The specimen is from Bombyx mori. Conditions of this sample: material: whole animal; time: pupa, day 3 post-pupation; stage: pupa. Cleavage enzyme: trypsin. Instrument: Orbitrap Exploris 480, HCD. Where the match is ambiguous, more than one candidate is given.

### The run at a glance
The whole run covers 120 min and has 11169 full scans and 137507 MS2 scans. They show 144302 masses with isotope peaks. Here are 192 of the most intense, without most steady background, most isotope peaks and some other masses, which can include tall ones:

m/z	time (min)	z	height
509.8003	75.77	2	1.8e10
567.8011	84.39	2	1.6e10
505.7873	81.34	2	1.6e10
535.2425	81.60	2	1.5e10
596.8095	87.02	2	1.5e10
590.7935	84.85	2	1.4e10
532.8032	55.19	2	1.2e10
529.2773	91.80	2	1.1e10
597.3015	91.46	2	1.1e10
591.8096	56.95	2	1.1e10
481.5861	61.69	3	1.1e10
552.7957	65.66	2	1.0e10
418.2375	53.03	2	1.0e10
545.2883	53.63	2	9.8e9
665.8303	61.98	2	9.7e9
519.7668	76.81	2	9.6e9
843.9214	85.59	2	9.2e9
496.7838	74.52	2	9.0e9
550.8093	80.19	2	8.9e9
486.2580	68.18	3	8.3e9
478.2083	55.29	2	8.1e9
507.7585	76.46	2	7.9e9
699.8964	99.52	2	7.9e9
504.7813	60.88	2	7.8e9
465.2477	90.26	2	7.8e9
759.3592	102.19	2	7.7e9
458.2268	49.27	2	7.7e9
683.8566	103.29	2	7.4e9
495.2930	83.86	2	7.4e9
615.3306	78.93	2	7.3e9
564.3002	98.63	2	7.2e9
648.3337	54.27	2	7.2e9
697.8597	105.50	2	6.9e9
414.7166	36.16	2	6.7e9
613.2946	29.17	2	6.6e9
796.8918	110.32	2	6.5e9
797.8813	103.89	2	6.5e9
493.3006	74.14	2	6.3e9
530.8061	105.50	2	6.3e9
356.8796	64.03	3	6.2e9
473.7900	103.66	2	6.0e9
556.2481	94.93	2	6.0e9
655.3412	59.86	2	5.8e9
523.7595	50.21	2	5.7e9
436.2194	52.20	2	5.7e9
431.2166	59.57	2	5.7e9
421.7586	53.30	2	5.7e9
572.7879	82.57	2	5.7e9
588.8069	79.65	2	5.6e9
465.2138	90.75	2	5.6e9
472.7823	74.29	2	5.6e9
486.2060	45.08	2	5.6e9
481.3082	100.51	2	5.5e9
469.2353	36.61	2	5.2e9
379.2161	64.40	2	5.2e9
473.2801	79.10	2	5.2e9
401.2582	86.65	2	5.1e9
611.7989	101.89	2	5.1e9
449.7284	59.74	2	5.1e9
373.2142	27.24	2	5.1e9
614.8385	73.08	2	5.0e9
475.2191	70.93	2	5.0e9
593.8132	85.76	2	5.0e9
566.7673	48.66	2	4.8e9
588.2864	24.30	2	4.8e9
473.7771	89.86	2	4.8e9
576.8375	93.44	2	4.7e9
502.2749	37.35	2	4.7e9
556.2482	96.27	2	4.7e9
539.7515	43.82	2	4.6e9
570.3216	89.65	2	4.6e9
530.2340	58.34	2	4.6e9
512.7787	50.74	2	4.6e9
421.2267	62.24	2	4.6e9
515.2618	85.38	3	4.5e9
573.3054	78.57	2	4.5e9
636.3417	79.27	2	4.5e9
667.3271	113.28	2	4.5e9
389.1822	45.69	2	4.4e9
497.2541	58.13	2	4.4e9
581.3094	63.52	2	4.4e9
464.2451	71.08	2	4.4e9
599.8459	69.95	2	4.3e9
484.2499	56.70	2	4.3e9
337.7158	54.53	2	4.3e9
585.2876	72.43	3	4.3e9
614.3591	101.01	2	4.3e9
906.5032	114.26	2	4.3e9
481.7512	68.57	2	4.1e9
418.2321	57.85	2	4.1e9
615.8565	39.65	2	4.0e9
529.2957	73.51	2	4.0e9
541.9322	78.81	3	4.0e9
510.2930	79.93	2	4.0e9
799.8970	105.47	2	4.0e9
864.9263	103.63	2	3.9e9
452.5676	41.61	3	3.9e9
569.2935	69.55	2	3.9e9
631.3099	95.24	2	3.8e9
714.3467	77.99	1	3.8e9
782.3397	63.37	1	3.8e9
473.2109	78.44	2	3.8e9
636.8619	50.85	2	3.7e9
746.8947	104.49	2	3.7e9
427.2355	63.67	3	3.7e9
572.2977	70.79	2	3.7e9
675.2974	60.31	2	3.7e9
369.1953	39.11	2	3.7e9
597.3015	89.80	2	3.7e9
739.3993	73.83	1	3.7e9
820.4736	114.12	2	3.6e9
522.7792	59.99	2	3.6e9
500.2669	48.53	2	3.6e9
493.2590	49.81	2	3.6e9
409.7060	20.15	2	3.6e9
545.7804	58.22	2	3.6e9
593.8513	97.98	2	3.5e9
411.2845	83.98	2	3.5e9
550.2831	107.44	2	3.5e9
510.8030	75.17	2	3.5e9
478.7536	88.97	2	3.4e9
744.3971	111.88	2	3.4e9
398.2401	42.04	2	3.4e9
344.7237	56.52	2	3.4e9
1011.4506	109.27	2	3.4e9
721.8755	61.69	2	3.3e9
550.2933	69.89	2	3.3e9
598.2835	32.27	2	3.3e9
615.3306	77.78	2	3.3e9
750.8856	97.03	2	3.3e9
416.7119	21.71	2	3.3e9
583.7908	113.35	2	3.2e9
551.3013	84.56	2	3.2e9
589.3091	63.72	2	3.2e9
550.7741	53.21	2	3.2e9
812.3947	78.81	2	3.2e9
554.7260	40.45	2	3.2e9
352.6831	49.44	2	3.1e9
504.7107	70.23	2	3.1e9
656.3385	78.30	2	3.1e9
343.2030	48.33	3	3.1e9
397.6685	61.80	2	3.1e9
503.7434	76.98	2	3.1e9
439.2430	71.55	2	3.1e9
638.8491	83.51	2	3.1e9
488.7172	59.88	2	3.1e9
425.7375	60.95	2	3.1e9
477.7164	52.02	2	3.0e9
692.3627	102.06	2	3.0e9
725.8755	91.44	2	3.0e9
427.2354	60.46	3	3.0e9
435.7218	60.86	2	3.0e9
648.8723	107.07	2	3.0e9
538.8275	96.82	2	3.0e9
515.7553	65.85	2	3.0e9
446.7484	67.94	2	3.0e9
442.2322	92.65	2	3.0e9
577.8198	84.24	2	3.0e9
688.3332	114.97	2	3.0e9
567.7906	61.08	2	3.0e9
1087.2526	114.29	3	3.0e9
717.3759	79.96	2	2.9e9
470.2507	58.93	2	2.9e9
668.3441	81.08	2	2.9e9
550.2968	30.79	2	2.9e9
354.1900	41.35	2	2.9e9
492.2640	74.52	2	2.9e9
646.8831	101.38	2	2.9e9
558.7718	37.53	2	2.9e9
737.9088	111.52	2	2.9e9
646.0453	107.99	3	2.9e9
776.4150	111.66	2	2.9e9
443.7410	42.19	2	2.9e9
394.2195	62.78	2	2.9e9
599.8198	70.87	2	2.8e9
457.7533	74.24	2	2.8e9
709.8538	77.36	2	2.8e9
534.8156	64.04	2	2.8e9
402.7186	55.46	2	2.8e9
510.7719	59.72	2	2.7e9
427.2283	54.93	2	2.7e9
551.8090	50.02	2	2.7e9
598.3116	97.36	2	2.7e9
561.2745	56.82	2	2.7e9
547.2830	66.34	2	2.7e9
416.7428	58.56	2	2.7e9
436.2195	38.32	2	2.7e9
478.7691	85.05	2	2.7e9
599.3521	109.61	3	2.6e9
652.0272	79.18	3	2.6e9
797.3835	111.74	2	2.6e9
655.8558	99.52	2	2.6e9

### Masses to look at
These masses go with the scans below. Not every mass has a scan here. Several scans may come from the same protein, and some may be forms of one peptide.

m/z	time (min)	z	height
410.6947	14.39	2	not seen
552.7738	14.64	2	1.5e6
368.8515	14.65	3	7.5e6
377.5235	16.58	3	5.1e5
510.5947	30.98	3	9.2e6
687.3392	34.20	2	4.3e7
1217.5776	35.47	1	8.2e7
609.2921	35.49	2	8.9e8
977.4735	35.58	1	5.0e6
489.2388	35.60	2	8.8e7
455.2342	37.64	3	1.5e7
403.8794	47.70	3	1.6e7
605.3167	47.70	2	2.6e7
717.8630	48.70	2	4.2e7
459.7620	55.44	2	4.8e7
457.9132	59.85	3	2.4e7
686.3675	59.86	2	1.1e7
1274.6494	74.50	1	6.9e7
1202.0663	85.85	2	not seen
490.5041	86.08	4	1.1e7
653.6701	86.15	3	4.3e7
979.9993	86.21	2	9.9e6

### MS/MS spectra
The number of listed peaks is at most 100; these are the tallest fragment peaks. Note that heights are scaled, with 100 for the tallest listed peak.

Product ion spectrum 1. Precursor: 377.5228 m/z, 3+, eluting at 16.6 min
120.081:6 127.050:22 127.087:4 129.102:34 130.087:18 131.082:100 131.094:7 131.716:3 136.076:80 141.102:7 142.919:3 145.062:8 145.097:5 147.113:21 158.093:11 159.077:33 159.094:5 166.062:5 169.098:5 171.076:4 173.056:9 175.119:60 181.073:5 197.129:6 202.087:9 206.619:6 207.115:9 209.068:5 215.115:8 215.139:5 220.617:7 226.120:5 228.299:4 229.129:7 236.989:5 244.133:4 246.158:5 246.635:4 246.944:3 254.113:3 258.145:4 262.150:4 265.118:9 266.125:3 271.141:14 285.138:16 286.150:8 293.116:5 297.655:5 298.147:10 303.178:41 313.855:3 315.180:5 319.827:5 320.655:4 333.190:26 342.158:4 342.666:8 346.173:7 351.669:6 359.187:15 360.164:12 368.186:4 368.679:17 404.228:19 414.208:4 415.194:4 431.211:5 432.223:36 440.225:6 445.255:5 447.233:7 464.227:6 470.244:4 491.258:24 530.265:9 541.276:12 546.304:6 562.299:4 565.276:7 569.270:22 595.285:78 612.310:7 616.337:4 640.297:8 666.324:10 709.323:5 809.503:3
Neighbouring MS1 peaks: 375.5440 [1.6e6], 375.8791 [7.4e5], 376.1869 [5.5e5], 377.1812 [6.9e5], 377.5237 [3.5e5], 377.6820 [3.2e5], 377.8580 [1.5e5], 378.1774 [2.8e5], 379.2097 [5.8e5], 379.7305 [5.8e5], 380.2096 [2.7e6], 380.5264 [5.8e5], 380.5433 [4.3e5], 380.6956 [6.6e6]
Candidates, best first: {"[Delta:H(2)C(2)]-AGREEASASAR": "30%"}
Labelled peaks: 127.087 -> a2, 158.093 -> y1-NH3, 175.119 -> y1, 220.617 -> b4(2+), 229.129 -> y2-NH3, 246.158 -> y2, 285.138 -> b5(2+), 315.180 -> y3-H2O, 320.655 -> b6(2+), 333.190 -> y3, 346.173 -> y7(2+), 404.228 -> y4, 415.194 -> REE internal, 440.225 -> b4, 491.258 -> y5, 541.276 -> a5, 562.299 -> y6, 569.270 -> b5, 612.310 -> a6, 640.297 -> b6, 709.323 -> b7-H2O

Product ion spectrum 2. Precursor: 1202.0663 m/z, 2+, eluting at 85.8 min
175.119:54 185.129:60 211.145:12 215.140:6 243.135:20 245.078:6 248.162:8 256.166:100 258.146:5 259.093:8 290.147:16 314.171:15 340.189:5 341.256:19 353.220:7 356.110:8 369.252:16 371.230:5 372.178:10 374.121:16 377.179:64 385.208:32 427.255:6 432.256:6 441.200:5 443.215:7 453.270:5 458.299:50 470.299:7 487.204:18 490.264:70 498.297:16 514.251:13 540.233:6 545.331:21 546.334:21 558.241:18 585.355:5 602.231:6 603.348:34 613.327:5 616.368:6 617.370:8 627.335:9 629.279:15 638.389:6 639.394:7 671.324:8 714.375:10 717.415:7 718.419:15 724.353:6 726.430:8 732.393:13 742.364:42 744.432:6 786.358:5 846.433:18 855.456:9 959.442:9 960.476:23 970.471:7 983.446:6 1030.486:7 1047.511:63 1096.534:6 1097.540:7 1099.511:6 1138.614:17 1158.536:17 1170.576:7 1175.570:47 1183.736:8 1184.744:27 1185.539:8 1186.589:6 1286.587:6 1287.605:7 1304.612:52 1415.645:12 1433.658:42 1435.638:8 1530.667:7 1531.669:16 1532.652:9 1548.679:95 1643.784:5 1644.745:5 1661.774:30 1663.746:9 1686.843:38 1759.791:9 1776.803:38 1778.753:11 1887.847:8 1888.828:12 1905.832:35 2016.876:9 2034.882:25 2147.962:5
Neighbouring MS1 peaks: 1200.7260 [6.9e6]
Candidates, best first: {"IAALEEDIDEEQSNNEILSDR": "99%"}
Labelled peaks: 175.119 -> y1, 185.129 -> b2, 215.140 -> LE-CO internal, 243.135 -> LE internal, 245.078 -> ED internal, 256.166 -> b3, 259.093 -> EE internal, 290.147 -> y2, 314.171 -> ALE internal, 341.256 -> a4, 356.110 -> EED-H2O internal, 369.252 -> b4, 372.178 -> LEE internal, 374.121 -> EED internal, 377.179 -> y3, 385.208 -> AALE internal, 443.215 -> ALEE internal, 470.299 -> a5, 487.204 -> LEED internal, 490.264 -> y4, 498.297 -> b5, 603.348 -> y5, 627.335 -> b6, 714.375 -> y6-H2O, 724.353 -> b7-H2O, 732.393 -> y6, 742.364 -> b7, 846.433 -> y7, 855.456 -> b8, 960.476 -> y8, 970.471 -> b9, 1030.486 -> y9-NH3, 1047.511 -> y9, 1099.511 -> b10, 1158.536 -> y10-NH3, 1175.570 -> y10, 1304.612 -> y11, 1415.645 -> y12-H2O, 1433.658 -> y12, 1530.667 -> y13-H2O, 1531.669 -> y13-NH3, 1548.679 -> y13, 1644.745 -> y14-NH3, 1661.774 -> y14, 1776.803 -> y15, 1888.828 -> y16-NH3, 1905.832 -> y16, 2016.876 -> y17-H2O, 2034.882 -> y17, 2147.962 -> y18

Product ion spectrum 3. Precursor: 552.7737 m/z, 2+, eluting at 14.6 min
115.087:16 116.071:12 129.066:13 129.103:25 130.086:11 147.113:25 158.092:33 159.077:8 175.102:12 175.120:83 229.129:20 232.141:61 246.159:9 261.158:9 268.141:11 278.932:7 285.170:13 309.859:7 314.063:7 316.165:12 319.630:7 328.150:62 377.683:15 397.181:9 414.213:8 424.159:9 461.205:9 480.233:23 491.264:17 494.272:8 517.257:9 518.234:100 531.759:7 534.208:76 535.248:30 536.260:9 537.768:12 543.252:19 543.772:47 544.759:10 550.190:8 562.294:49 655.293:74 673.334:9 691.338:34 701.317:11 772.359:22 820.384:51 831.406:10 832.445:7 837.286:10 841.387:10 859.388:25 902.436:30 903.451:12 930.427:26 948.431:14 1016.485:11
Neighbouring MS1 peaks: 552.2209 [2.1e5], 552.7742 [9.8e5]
Candidates, best first: {"AGREEASASAR": "99%"}
Labelled peaks: 129.066 -> b2, 158.092 -> y1-NH3, 159.077 -> AS internal, 175.120 -> y1, 229.129 -> y2-NH3, 246.159 -> y2, 268.141 -> b3-NH3, 285.170 -> b3, 316.165 -> y3-NH3, 377.683 -> b8-H2O(2+), 397.181 -> b4-NH3, 414.213 -> b4, 480.233 -> y9-NH3(2+), 491.264 -> y5, 517.257 -> y10(2+), 543.252 -> b5, 543.772 -> precursor-H2O(2+), 562.294 -> y6, 673.334 -> y7-H2O, 691.338 -> y7, 701.317 -> b7, 772.359 -> b8, 820.384 -> y8, 841.387 -> b9-H2O, 859.388 -> b9, 902.436 -> a10, 930.427 -> b10, 1016.485 -> y10-NH3

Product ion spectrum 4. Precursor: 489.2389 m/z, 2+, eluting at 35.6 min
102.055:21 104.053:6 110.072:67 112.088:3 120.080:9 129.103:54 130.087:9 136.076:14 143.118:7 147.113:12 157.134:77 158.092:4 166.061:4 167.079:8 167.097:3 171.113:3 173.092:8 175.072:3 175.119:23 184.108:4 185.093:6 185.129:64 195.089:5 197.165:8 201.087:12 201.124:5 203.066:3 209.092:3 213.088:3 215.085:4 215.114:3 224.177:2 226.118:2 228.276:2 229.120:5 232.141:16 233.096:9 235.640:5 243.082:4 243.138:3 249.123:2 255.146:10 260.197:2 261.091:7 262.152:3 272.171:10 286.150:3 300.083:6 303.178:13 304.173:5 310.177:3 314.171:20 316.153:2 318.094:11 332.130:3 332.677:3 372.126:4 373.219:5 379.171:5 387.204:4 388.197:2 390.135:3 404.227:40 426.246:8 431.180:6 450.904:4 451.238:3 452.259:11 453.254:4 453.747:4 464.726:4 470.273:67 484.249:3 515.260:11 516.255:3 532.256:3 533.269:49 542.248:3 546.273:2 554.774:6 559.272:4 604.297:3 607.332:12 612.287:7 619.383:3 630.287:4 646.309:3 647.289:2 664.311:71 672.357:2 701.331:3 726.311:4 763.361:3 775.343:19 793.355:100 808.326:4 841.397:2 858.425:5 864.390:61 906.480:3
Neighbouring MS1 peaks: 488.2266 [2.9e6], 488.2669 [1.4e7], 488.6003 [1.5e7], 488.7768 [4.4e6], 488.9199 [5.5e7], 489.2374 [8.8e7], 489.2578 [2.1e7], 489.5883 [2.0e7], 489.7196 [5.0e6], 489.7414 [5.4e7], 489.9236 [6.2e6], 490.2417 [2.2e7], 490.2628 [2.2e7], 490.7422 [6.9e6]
Candidates, best first: {"LAEMETAGR": "99%"}
Labelled peaks: 102.055 -> immonium E, 104.053 -> immonium M, 112.088 -> immonium R-NH3, 157.134 -> a2, 158.092 -> y1-NH3, 173.092 -> TA internal, 175.119 -> y1, 185.129 -> b2, 201.087 -> AE internal, 215.114 -> y2-NH3, 232.141 -> y2, 233.096 -> EM-CO internal, 243.082 -> EM-H2O internal, 261.091 -> EM internal, 286.150 -> y3-NH3, 303.178 -> y3, 314.171 -> b3, 332.130 -> AEM internal, 372.126 -> EME-H2O internal, 387.204 -> y4-NH3, 390.135 -> EME internal, 404.227 -> y4, 515.260 -> y5-H2O, 533.269 -> y5, 647.289 -> y6-NH3, 664.311 -> y6, 775.343 -> y7-H2O, 793.355 -> y7, 864.390 -> y8
Probably co-isolated: KLDSDLEGHPTPR [z=3] - 272.171 -> y2, 373.219 -> y3, 470.273 -> y4, 559.272 -> b5, 607.332 -> y5, 672.357 -> b6, 858.425 -> b8, 906.480 -> y8

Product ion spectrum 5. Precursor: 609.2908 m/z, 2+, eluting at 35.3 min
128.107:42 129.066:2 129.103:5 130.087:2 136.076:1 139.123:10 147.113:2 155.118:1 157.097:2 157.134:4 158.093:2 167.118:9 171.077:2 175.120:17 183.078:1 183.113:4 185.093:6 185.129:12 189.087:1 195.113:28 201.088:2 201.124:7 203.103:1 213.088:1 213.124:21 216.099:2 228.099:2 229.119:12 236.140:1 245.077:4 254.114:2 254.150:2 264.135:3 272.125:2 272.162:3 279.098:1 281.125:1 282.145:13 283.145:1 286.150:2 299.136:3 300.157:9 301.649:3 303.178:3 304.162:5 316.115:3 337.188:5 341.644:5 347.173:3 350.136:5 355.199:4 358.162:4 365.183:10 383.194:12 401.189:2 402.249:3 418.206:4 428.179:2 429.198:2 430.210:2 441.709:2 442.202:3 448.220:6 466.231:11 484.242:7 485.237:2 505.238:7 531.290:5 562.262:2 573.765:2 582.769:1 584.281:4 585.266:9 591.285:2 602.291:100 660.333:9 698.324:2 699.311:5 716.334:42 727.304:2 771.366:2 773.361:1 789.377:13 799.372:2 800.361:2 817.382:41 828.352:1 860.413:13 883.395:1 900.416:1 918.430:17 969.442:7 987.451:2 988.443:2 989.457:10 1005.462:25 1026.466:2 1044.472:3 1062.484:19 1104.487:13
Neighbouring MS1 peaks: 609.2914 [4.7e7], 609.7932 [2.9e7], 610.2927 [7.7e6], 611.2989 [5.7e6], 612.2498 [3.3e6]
Candidates, best first: {"LDEAEEEVQR": "90%"}
Labelled peaks: 158.093 -> y1-NH3, 175.120 -> y1, 201.124 -> a2, 229.119 -> b2, 286.150 -> y2-NH3, 303.178 -> y2, 358.162 -> b3, 402.249 -> y3, 429.198 -> b4, 531.290 -> y4, 660.333 -> y5, 771.366 -> y6-H2O, 789.377 -> y6, 860.413 -> y7, 989.457 -> y8, 1104.487 -> y9

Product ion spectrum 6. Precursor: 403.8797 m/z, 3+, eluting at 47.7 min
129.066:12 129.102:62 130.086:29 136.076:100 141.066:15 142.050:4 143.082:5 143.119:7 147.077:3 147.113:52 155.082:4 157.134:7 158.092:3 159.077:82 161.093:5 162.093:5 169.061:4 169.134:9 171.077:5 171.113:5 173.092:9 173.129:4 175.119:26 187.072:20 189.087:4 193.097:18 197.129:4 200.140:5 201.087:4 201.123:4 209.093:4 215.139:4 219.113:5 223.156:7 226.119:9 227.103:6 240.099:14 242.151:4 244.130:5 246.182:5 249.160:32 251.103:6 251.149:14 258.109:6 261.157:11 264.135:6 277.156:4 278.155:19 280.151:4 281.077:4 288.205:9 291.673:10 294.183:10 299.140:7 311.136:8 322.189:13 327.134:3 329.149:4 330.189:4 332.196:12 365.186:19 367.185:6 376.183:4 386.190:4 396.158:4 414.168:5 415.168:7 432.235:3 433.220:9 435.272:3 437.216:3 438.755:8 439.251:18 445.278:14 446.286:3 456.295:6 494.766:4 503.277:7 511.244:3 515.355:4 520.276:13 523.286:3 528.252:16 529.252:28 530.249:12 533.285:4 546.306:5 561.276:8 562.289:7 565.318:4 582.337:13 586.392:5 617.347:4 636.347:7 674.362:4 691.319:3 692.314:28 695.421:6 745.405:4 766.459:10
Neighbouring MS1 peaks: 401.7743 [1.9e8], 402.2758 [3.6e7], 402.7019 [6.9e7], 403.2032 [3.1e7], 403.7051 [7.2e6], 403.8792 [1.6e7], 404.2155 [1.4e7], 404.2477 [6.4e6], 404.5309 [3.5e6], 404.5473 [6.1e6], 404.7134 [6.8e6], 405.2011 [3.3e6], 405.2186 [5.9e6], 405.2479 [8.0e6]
Candidates, best first: {"DAEQALHLANK": "99%"}
Labelled peaks: 129.102 -> y1-H2O, 130.086 -> y1-NH3, 147.113 -> y1, 159.077 -> a2, 169.061 -> b2-H2O, 187.072 -> b2, 244.130 -> y2-NH3, 261.157 -> y2, 291.673 -> y5(2+), 322.189 -> ALH internal, 332.196 -> y3, 435.272 -> ALHL internal, 439.251 -> y8-NH3(2+), 445.278 -> y4, 503.277 -> y9-H2O(2+), 582.337 -> y5, 695.421 -> y6, 766.459 -> y7

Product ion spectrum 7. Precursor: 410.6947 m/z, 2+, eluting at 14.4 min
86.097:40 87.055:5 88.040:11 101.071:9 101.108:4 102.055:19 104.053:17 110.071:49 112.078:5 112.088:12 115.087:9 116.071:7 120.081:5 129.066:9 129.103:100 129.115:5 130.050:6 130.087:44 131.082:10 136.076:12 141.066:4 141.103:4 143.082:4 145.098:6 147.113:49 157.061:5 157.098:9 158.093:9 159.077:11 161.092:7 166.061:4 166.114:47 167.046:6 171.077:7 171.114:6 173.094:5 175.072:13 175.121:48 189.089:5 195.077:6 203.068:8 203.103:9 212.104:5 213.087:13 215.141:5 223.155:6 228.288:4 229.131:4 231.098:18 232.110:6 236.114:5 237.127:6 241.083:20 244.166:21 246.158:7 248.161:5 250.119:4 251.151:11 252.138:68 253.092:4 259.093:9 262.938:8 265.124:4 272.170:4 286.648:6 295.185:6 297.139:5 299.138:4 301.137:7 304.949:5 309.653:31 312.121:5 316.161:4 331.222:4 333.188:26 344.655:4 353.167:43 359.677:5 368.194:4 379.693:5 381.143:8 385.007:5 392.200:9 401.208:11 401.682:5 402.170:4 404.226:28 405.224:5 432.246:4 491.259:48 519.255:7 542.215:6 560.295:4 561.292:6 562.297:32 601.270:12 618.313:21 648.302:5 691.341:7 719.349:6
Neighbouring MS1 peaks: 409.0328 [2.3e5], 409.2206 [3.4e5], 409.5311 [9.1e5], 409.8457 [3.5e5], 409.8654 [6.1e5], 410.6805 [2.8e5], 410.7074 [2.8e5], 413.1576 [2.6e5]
Against scan 3, this peptide measures about 284.16 Da lighter. Recurring here: that scan's y1, y2, y5, y6 and y7. Moved by the same mass: that scan's b5 to 259.093 (b2 here).
Candidates, best first: {"EEASASAR": "99%"}
Labelled peaks: 102.055 -> a1, 112.088 -> immonium R-NH3, 129.115 -> immonium R, 158.093 -> y1-NH3, 175.121 -> y1, 229.131 -> y2-NH3, 231.098 -> a2, 237.127 -> y5-H2O(2+), 241.083 -> b2-H2O, 246.158 -> y2, 259.093 -> b2, 312.121 -> b3-H2O, 316.161 -> y3-NH3, 333.188 -> y3, 404.226 -> y4, 491.259 -> y5, 562.297 -> y6, 691.341 -> y7

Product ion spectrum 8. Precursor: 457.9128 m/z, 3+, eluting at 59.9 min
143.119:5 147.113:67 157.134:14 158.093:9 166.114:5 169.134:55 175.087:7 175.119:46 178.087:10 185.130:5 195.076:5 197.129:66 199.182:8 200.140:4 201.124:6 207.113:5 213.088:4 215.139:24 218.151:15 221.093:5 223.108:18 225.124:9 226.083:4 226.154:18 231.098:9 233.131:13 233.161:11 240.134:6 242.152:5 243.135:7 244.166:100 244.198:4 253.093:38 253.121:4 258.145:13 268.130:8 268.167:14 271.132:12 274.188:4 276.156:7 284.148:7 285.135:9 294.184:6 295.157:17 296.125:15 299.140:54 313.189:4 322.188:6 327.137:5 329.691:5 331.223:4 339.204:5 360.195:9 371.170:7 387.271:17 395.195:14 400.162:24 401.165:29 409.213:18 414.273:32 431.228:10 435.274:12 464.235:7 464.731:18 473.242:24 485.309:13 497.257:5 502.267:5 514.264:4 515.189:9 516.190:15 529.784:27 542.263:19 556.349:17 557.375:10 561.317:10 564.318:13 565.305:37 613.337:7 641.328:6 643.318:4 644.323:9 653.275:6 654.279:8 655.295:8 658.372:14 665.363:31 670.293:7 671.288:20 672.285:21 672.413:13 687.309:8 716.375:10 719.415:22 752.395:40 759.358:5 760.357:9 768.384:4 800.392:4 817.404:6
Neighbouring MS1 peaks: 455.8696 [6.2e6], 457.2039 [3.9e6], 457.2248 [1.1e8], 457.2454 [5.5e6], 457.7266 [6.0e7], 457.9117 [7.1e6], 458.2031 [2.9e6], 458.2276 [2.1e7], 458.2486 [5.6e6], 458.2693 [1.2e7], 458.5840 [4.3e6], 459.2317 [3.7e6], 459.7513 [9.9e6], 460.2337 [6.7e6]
Candidates, best first: {"ELALQLDEERR": "99%"}
Labelled peaks: 158.093 -> y1-NH3, 166.114 -> y2(2+), 175.119 -> y1, 215.139 -> a2, 225.124 -> b2-H2O, 243.135 -> b2, 295.157 -> y4(2+), 331.223 -> y2, 409.213 -> y6(2+), 464.235 -> y7-H2O(2+), 464.731 -> y7-NH3(2+), 473.242 -> y7(2+), 529.784 -> y8(2+), 565.305 -> y9(2+), 613.337 -> y10-NH3(2+), 687.309 -> y5-NH3, 800.392 -> y6-NH3

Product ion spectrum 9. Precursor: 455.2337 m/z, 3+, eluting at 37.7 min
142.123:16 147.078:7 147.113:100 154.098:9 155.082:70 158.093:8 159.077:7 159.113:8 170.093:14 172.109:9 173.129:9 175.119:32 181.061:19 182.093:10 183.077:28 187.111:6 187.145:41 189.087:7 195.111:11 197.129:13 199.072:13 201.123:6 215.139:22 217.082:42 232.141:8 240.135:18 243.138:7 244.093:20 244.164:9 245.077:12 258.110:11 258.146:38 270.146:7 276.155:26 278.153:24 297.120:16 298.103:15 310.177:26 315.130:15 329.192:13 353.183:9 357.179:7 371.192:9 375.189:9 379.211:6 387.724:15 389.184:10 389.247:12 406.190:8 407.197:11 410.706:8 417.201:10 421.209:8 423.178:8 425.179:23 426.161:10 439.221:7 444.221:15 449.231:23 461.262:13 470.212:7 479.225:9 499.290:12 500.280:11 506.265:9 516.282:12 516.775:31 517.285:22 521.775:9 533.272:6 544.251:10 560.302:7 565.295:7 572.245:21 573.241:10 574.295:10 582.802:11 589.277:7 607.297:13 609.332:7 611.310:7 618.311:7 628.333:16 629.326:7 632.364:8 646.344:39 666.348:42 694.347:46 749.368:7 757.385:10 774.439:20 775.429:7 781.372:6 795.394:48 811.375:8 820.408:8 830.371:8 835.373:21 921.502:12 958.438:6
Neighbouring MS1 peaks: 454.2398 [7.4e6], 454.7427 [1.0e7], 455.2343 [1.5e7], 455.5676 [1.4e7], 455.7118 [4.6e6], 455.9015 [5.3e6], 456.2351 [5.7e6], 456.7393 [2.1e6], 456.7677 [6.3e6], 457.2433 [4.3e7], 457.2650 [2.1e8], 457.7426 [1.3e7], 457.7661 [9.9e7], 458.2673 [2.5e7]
Candidates, best first: {"QADQFKEQIEK": "99%"}
Labelled peaks: 147.113 -> y1, 172.109 -> a2, 182.093 -> b2-H2O, 183.077 -> b2-NH3, 258.146 -> y2-H2O, 276.155 -> y2, 297.120 -> b3-H2O, 298.103 -> b3-NH3, 315.130 -> b3, 353.183 -> EQI-H2O internal, 371.192 -> EQI internal, 379.211 -> y6-NH3(2+), 387.724 -> y6(2+), 389.247 -> y3, 425.179 -> b4-H2O, 426.161 -> b4-NH3, 449.231 -> precursor-H2O(3+), 461.262 -> y7(2+), 479.225 -> b8-H2O(2+), 499.290 -> y4-H2O, 500.280 -> y4-NH3, 516.282 -> y8-H2O(2+), 516.775 -> y8-NH3(2+), 533.272 -> QFKE internal, 572.245 -> b5-H2O, 573.241 -> b5-NH3, 574.295 -> y9-NH3(2+), 582.802 -> y9(2+), 618.311 -> y10(2+), 628.333 -> y5-H2O, 629.326 -> y5-NH3, 646.344 -> y5, 774.439 -> y6, 830.371 -> b7-NH3, 921.502 -> y7, 958.438 -> b8-NH3

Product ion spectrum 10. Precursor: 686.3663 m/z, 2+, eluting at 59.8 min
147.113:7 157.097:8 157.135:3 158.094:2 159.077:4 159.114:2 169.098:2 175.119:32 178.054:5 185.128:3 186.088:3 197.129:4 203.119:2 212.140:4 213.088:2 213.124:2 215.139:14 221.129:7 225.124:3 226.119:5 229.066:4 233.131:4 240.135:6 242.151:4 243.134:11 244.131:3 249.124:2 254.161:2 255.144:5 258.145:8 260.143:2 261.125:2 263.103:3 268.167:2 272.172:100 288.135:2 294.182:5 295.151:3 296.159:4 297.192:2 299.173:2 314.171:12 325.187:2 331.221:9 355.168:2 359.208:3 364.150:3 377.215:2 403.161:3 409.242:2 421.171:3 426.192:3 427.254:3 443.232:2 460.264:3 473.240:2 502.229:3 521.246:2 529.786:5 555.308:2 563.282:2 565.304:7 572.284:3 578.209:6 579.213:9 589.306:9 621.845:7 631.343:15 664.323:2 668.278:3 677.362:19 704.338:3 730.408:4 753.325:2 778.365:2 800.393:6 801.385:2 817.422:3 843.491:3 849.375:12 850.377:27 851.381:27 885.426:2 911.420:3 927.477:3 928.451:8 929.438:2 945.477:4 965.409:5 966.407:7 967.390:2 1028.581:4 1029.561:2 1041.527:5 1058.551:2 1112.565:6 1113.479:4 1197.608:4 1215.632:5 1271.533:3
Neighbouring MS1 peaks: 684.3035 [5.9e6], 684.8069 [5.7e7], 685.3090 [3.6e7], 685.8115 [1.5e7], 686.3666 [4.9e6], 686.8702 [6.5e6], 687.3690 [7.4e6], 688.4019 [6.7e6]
Same neutral mass as scan 8, at another charge and at about the same time. The peaks in common include that scan's b2, y1, y2, y7(2+), y8(2+) and y9(2+).
Candidates, best first: {"ELALQLDEERR": "99%"}
Labelled peaks: 158.094 -> y1-NH3, 175.119 -> y1, 215.139 -> a2, 225.124 -> b2-H2O, 243.134 -> b2, 296.159 -> b3-H2O, 314.171 -> b3, 331.221 -> y2, 409.242 -> b4-H2O, 427.254 -> b4, 443.232 -> y3-NH3, 460.264 -> y3, 473.240 -> y7(2+), 529.786 -> y8(2+), 555.308 -> b5, 565.304 -> y9(2+), 572.284 -> y4-NH3, 589.306 -> y4, 621.845 -> y10(2+), 677.362 -> precursor-H2O(2+), 704.338 -> y5, 800.393 -> y6-NH3, 817.422 -> y6, 927.477 -> y7-H2O, 928.451 -> y7-NH3, 945.477 -> y7, 1041.527 -> b9, 1058.551 -> y8, 1112.565 -> y9-NH3, 1197.608 -> b10

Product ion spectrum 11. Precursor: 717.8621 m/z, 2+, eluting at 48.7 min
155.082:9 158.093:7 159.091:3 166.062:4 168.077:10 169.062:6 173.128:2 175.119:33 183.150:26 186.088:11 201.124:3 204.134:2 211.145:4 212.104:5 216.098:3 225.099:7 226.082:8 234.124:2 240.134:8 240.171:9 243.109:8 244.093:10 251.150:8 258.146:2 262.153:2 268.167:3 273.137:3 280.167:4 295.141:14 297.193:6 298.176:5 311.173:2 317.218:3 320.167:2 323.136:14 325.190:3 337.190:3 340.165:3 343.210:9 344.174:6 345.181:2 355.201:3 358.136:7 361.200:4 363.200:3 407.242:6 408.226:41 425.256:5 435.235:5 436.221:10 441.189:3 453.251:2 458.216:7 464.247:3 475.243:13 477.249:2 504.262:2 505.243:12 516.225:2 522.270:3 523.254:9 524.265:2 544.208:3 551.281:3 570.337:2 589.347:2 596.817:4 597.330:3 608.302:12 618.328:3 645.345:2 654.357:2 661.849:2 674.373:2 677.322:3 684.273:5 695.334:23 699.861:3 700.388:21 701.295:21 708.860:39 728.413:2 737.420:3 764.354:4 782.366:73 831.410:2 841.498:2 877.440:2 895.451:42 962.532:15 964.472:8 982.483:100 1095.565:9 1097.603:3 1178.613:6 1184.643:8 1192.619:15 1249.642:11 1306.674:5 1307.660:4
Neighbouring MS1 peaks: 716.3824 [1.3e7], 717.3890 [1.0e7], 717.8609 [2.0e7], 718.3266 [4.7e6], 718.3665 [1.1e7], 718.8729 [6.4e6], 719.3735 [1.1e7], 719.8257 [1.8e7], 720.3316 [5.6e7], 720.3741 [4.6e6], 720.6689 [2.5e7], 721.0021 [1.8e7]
Candidates, best first: {"QGGPISLSSGSTTSR": "99%"}
Labelled peaks: 155.082 -> GP internal, 158.093 -> a2, 168.077 -> b2-H2O, 169.062 -> b2-NH3, 173.128 -> IS-CO internal, 175.119 -> y1, 183.150 -> PI-CO internal, 186.088 -> b2, 201.124 -> IS internal, 211.145 -> PI internal, 212.104 -> GGP internal, 225.099 -> b3-H2O, 226.082 -> b3-NH3, 243.109 -> b3, 262.153 -> y2, 268.167 -> GPI internal, 280.167 -> PIS-H2O internal, 298.176 -> PIS internal, 323.136 -> b4-NH3, 325.190 -> GGPI internal, 340.165 -> b4, 355.201 -> GPIS internal, 363.200 -> y3, 435.235 -> b5-H2O, 436.221 -> b5-NH3, 453.251 -> b5, 464.247 -> y4, 522.270 -> b6-H2O, 523.254 -> b6-NH3, 551.281 -> y5, 596.817 -> y12(2+), 608.302 -> y6, 677.322 -> y7-H2O, 695.334 -> y7, 708.860 -> precursor-H2O(2+), 764.354 -> y8-H2O, 782.366 -> y8, 877.440 -> y9-H2O, 895.451 -> y9, 964.472 -> y10-H2O, 982.483 -> y10, 1095.565 -> y11, 1192.619 -> y12, 1249.642 -> y13, 1306.674 -> y14

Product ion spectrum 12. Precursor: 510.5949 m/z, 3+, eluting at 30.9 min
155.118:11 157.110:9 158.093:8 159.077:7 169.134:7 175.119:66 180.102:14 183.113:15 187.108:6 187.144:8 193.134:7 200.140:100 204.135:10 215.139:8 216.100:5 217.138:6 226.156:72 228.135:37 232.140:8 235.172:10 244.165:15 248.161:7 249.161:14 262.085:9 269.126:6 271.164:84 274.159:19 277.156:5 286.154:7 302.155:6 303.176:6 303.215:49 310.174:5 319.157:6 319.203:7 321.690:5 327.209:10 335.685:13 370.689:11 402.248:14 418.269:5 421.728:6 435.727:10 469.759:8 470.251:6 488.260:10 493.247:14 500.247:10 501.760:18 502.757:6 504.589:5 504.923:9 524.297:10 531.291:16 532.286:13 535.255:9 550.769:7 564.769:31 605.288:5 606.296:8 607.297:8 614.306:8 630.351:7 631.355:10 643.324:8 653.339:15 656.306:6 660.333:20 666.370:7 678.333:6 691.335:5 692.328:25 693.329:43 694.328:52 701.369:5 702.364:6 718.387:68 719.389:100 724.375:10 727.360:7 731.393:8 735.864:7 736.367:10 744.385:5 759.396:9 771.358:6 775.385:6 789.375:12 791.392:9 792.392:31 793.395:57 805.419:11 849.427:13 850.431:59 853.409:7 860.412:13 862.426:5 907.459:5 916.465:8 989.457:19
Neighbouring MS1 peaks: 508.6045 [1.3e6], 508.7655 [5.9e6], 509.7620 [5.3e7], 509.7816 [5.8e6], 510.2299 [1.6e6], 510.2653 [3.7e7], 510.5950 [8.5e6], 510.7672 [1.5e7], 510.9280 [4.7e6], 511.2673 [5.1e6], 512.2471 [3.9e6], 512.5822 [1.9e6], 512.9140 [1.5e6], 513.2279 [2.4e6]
Compared with scan 5, the neutral mass is about 312.20 Da heavier. Recurring here: that scan's y1, y2, y3, y4, y5, y6, y7 and y8.
Candidates, best first: {"RRLDEAEEEVQR": "99%"}
Labelled peaks: 157.110 -> b2(2+), 158.093 -> y1-NH3, 175.119 -> y1, 271.164 -> b4(2+), 286.154 -> y2-NH3, 303.176 -> y2, 335.685 -> b5(2+), 402.248 -> y3, 435.727 -> b7(2+), 500.247 -> b8(2+), 504.589 -> precursor-H2O(3+), 504.923 -> precursor-NH3(3+), 524.297 -> b4-NH3, 531.291 -> y4, 564.769 -> b9(2+), 614.306 -> b10(2+), 653.339 -> b5-NH3, 660.333 -> y5, 678.333 -> b11(2+), 724.375 -> b6-NH3, 771.358 -> y6-H2O, 789.375 -> y6, 860.412 -> y7, 989.457 -> y8

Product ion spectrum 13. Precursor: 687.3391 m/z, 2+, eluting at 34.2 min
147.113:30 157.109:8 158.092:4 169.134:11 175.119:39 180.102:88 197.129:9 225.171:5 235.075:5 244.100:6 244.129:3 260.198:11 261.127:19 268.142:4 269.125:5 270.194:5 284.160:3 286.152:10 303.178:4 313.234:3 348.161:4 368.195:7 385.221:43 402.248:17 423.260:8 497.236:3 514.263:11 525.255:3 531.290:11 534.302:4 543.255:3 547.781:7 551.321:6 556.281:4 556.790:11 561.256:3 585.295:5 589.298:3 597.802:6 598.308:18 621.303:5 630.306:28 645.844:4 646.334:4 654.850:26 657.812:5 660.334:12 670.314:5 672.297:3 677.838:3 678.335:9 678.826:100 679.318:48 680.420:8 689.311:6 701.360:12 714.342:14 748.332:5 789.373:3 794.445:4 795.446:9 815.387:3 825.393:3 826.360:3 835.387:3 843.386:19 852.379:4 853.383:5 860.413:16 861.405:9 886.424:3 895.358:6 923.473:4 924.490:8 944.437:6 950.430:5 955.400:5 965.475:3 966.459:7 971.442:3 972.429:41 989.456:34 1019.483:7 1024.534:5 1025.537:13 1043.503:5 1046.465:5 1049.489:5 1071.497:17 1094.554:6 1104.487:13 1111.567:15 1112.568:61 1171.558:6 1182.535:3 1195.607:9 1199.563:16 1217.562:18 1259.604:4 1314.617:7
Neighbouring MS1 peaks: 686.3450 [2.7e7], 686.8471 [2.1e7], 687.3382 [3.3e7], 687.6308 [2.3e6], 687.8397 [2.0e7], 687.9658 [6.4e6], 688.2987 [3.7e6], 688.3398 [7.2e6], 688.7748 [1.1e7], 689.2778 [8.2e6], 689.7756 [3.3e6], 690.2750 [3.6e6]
Against scan 5, this peptide measures about 156.10 Da heavier. Shared peaks include scan 5's y2, y3, y4, y5, y6, y7, y8 and y9. Moved by the same mass: that scan's b2 to 385.221 (b3 here), b3 to 514.263 (b4 here), b4 to 585.295 (b5 here).
Candidates, best first: {"RLDEAEEEVQR": "99%"}
Labelled peaks: 157.109 -> y1-H2O, 158.092 -> y1-NH3, 175.119 -> y1, 270.194 -> b2, 286.152 -> y2-NH3, 303.178 -> y2, 368.195 -> b3-NH3, 385.221 -> b3, 402.248 -> y3, 497.236 -> b4-NH3, 514.263 -> b4, 531.290 -> y4, 585.295 -> b5, 660.334 -> y5, 678.335 -> precursor-H2O(2+), 678.826 -> precursor-NH3(2+), 714.342 -> b6, 789.373 -> y6, 815.387 -> a7, 826.360 -> b7-NH3, 843.386 -> b7, 860.413 -> y7, 944.437 -> a8, 955.400 -> b8-NH3, 971.442 -> y8-H2O, 972.429 -> b8, 989.456 -> y8, 1043.503 -> a9, 1071.497 -> b9, 1104.487 -> y9, 1171.558 -> a10, 1182.535 -> b10-NH3, 1199.563 -> b10, 1217.562 -> y10
Probably co-isolated: IM[Oxidation]STEDKQYLK [z=2] - 147.113 -> y1, 260.198 -> y2, 261.127 -> b2, 348.161 -> b3, 423.260 -> y3, 551.321 -> y4, 794.445 -> y6, 1024.534 -> y8, 1111.567 -> y9

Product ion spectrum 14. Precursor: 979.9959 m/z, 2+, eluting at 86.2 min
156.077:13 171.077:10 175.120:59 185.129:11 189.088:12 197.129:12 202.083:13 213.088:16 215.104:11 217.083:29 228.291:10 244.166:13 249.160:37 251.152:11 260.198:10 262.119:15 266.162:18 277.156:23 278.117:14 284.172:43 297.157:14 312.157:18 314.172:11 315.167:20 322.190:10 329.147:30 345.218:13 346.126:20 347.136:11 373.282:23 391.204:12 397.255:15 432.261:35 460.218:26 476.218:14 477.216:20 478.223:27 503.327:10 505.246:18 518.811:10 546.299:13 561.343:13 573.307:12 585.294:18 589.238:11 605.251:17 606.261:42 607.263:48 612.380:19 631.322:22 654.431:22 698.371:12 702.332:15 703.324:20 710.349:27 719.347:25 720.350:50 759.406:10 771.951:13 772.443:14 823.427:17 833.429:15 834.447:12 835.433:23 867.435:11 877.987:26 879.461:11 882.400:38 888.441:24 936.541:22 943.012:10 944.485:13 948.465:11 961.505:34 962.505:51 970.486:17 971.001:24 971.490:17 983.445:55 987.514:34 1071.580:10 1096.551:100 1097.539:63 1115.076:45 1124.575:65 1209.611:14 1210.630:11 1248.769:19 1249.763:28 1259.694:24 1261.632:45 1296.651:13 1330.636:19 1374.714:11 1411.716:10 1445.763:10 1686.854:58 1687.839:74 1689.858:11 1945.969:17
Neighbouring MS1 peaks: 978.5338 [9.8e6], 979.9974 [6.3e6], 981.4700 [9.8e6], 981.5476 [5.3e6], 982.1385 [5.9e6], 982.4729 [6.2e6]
Candidates, best first: {"ALEAEALHHVEELAAAER": "90%"}
Labelled peaks: 175.120 -> y1, 185.129 -> b2, 314.172 -> b3, 585.294 -> b6, 631.322 -> y11(2+), 698.371 -> b7, 759.406 -> y7, 823.427 -> y15(2+), 835.433 -> b8, 888.441 -> y8, 944.485 -> y17(2+), 970.486 -> y9-NH3, 971.001 -> precursor-H2O(2+), 971.490 -> precursor-NH3(2+), 987.514 -> y9, 1124.575 -> y10, 1261.632 -> y11, 1374.714 -> y12, 1445.763 -> y13

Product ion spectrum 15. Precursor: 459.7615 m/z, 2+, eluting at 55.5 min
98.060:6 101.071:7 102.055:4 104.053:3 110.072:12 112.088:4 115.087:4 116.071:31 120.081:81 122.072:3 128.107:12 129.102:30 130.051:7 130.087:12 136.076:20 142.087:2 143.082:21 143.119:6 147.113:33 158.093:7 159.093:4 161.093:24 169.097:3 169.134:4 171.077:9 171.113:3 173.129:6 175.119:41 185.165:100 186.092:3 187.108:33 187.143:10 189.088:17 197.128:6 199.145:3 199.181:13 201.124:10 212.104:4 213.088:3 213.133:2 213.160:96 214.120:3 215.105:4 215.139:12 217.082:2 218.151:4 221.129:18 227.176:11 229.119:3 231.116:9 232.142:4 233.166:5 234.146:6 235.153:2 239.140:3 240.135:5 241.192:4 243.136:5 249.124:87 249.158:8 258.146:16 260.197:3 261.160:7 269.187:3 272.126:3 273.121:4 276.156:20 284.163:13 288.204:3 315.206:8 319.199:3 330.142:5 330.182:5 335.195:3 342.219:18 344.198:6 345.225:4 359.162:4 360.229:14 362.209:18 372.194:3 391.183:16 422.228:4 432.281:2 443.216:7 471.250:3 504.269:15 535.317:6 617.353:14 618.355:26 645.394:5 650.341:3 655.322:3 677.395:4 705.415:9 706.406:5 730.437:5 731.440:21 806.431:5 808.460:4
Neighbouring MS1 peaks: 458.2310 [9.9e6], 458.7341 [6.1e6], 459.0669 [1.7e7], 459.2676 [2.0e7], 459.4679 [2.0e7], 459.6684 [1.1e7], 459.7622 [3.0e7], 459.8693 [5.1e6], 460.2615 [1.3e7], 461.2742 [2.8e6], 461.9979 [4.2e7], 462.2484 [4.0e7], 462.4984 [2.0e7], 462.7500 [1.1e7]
Candidates, best first: {"STLLIDEK": "99%"}
Labelled peaks: 102.055 -> immonium E, 129.102 -> y1-H2O, 130.087 -> y1-NH3, 147.113 -> y1, 161.093 -> a2, 171.077 -> b2-H2O, 189.088 -> b2, 258.146 -> y2-H2O, 276.156 -> y2, 284.163 -> b3-H2O, 391.183 -> y3, 504.269 -> y4, 617.353 -> y5, 730.437 -> y6

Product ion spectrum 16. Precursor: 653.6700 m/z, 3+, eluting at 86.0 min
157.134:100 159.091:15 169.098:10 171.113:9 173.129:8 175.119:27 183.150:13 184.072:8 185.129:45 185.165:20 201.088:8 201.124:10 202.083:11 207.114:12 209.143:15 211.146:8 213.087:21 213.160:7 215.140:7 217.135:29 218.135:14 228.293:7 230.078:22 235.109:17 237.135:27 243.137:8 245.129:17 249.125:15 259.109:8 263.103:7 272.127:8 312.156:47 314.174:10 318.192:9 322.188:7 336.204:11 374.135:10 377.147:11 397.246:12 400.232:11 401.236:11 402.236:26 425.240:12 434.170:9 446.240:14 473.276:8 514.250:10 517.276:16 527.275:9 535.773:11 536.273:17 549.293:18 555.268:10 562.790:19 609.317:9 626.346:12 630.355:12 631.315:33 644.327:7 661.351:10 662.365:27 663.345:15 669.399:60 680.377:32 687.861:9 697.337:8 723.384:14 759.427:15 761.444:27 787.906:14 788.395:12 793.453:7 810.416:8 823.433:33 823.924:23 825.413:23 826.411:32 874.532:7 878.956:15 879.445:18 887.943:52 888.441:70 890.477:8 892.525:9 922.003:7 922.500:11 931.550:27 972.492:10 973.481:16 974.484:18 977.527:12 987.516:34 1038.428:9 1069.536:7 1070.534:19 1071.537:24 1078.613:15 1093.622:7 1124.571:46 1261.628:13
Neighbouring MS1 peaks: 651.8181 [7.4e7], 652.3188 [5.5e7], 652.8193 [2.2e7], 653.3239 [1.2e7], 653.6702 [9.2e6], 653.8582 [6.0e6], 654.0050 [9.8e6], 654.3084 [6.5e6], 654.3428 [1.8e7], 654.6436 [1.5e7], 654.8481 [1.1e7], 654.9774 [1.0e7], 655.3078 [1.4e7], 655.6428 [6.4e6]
The same neutral mass as scan 14, in a different charge state and at about the same time. The peaks in common include that scan's b3, y1, y8, y9, y10, y11, y11(2+) and y15(2+).
Candidates, best first: {"ALEAEALHHVEELAAAER": "99%"}
Labelled peaks: 157.134 -> a2, 175.119 -> y1, 185.129 -> b2, 272.127 -> AEA internal, 314.174 -> b3, 322.188 -> ALH internal, 446.240 -> y4, 514.250 -> b5, 517.276 -> y5, 527.275 -> b10-H2O(2+), 536.273 -> b10(2+), 562.790 -> y10(2+), 630.355 -> y6, 631.315 -> y11(2+), 687.861 -> y12(2+), 723.384 -> y13(2+), 787.906 -> y14(2+), 823.433 -> y15(2+), 887.943 -> y16(2+), 888.441 -> y8, 972.492 -> b9, 987.516 -> y9, 1071.537 -> b10, 1124.571 -> y10, 1261.628 -> y11
Probably co-isolated: NDFGLVLTTEAK [z=2] - 230.078 -> b2, 377.147 -> b3, 434.170 -> b4, 549.293 -> y5, 761.444 -> y7, 874.532 -> y8, 931.550 -> y9, 1078.613 -> y10

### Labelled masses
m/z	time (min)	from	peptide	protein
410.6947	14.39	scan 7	EEASASAR	Myosin heavy chain, non-muscle (A0A8R2QZ55)
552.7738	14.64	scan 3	AGREEASASAR	Myosin heavy chain, non-muscle (A0A8R2QZ55)
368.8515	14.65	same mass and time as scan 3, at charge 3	AGREEASASAR	Myosin heavy chain, non-muscle (A0A8R2QZ55)
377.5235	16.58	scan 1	[Delta:H(2)C(2)]-AGREEASASAR (only a guess)	Myosin heavy chain, non-muscle (A0A8R2QZ55), if the peptide is right
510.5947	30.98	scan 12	RRLDEAEEEVQR	Myosin heavy chain, non-muscle (A0A8R2QZ55)
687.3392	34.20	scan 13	RLDEAEEEVQR	Myosin heavy chain, non-muscle (A0A8R2QZ55)
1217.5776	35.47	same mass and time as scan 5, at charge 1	LDEAEEEVQR	Myosin heavy chain, non-muscle (A0A8R2QZ55)
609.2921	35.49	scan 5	LDEAEEEVQR	Myosin heavy chain, non-muscle (A0A8R2QZ55)
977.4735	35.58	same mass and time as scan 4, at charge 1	LAEMETAGR	Myosin heavy chain, non-muscle (A0A8R2QZ55)
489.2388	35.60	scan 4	LAEMETAGR	Myosin heavy chain, non-muscle (A0A8R2QZ55)
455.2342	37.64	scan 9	QADQFKEQIEK	Myosin heavy chain, non-muscle (A0A8R2QZ55)
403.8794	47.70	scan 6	DAEQALHLANK	Myosin heavy chain, non-muscle (A0A8R2QZ55)
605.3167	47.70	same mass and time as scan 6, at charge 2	DAEQALHLANK	Myosin heavy chain, non-muscle (A0A8R2QZ55)
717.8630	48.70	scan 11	QGGPISLSSGSTTSR	Myosin heavy chain, non-muscle (A0A8R2QZ55)
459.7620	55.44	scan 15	STLLIDEK	Myosin heavy chain, non-muscle (A0A8R2QZ55)
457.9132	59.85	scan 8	ELALQLDEERR	Myosin heavy chain, non-muscle (A0A8R2QZ55)
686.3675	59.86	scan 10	ELALQLDEERR	Myosin heavy chain, non-muscle (A0A8R2QZ55)
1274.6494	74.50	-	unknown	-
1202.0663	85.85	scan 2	IAALEEDIDEEQSNNEILSDR	Myosin heavy chain, non-muscle (A0A8R2QZ55)
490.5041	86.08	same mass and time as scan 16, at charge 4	ALEAEALHHVEELAAAER	Myosin heavy chain, non-muscle (A0A8R2QZ55)
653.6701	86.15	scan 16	ALEAEALHHVEELAAAER	Myosin heavy chain, non-muscle (A0A8R2QZ55)
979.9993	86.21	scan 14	ALEAEALHHVEELAAAER	Myosin heavy chain, non-muscle (A0A8R2QZ55)

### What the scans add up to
- Scans 2, 3, 4, 5, 6, 7, 8, 9, 10, 11, 12, 13, 14, 15 and 16: 13 peptides of Myosin heavy chain, non-muscle (A0A8R2QZ55). These scans cover residues 1625-1635, 1663-1673, 1681-1698, 1721-1728, 1735-1755, 1798-1806, 1850-1871, 1881-1892 and 1928-1942 of its 1970 residues. Scan 1 may belong here too.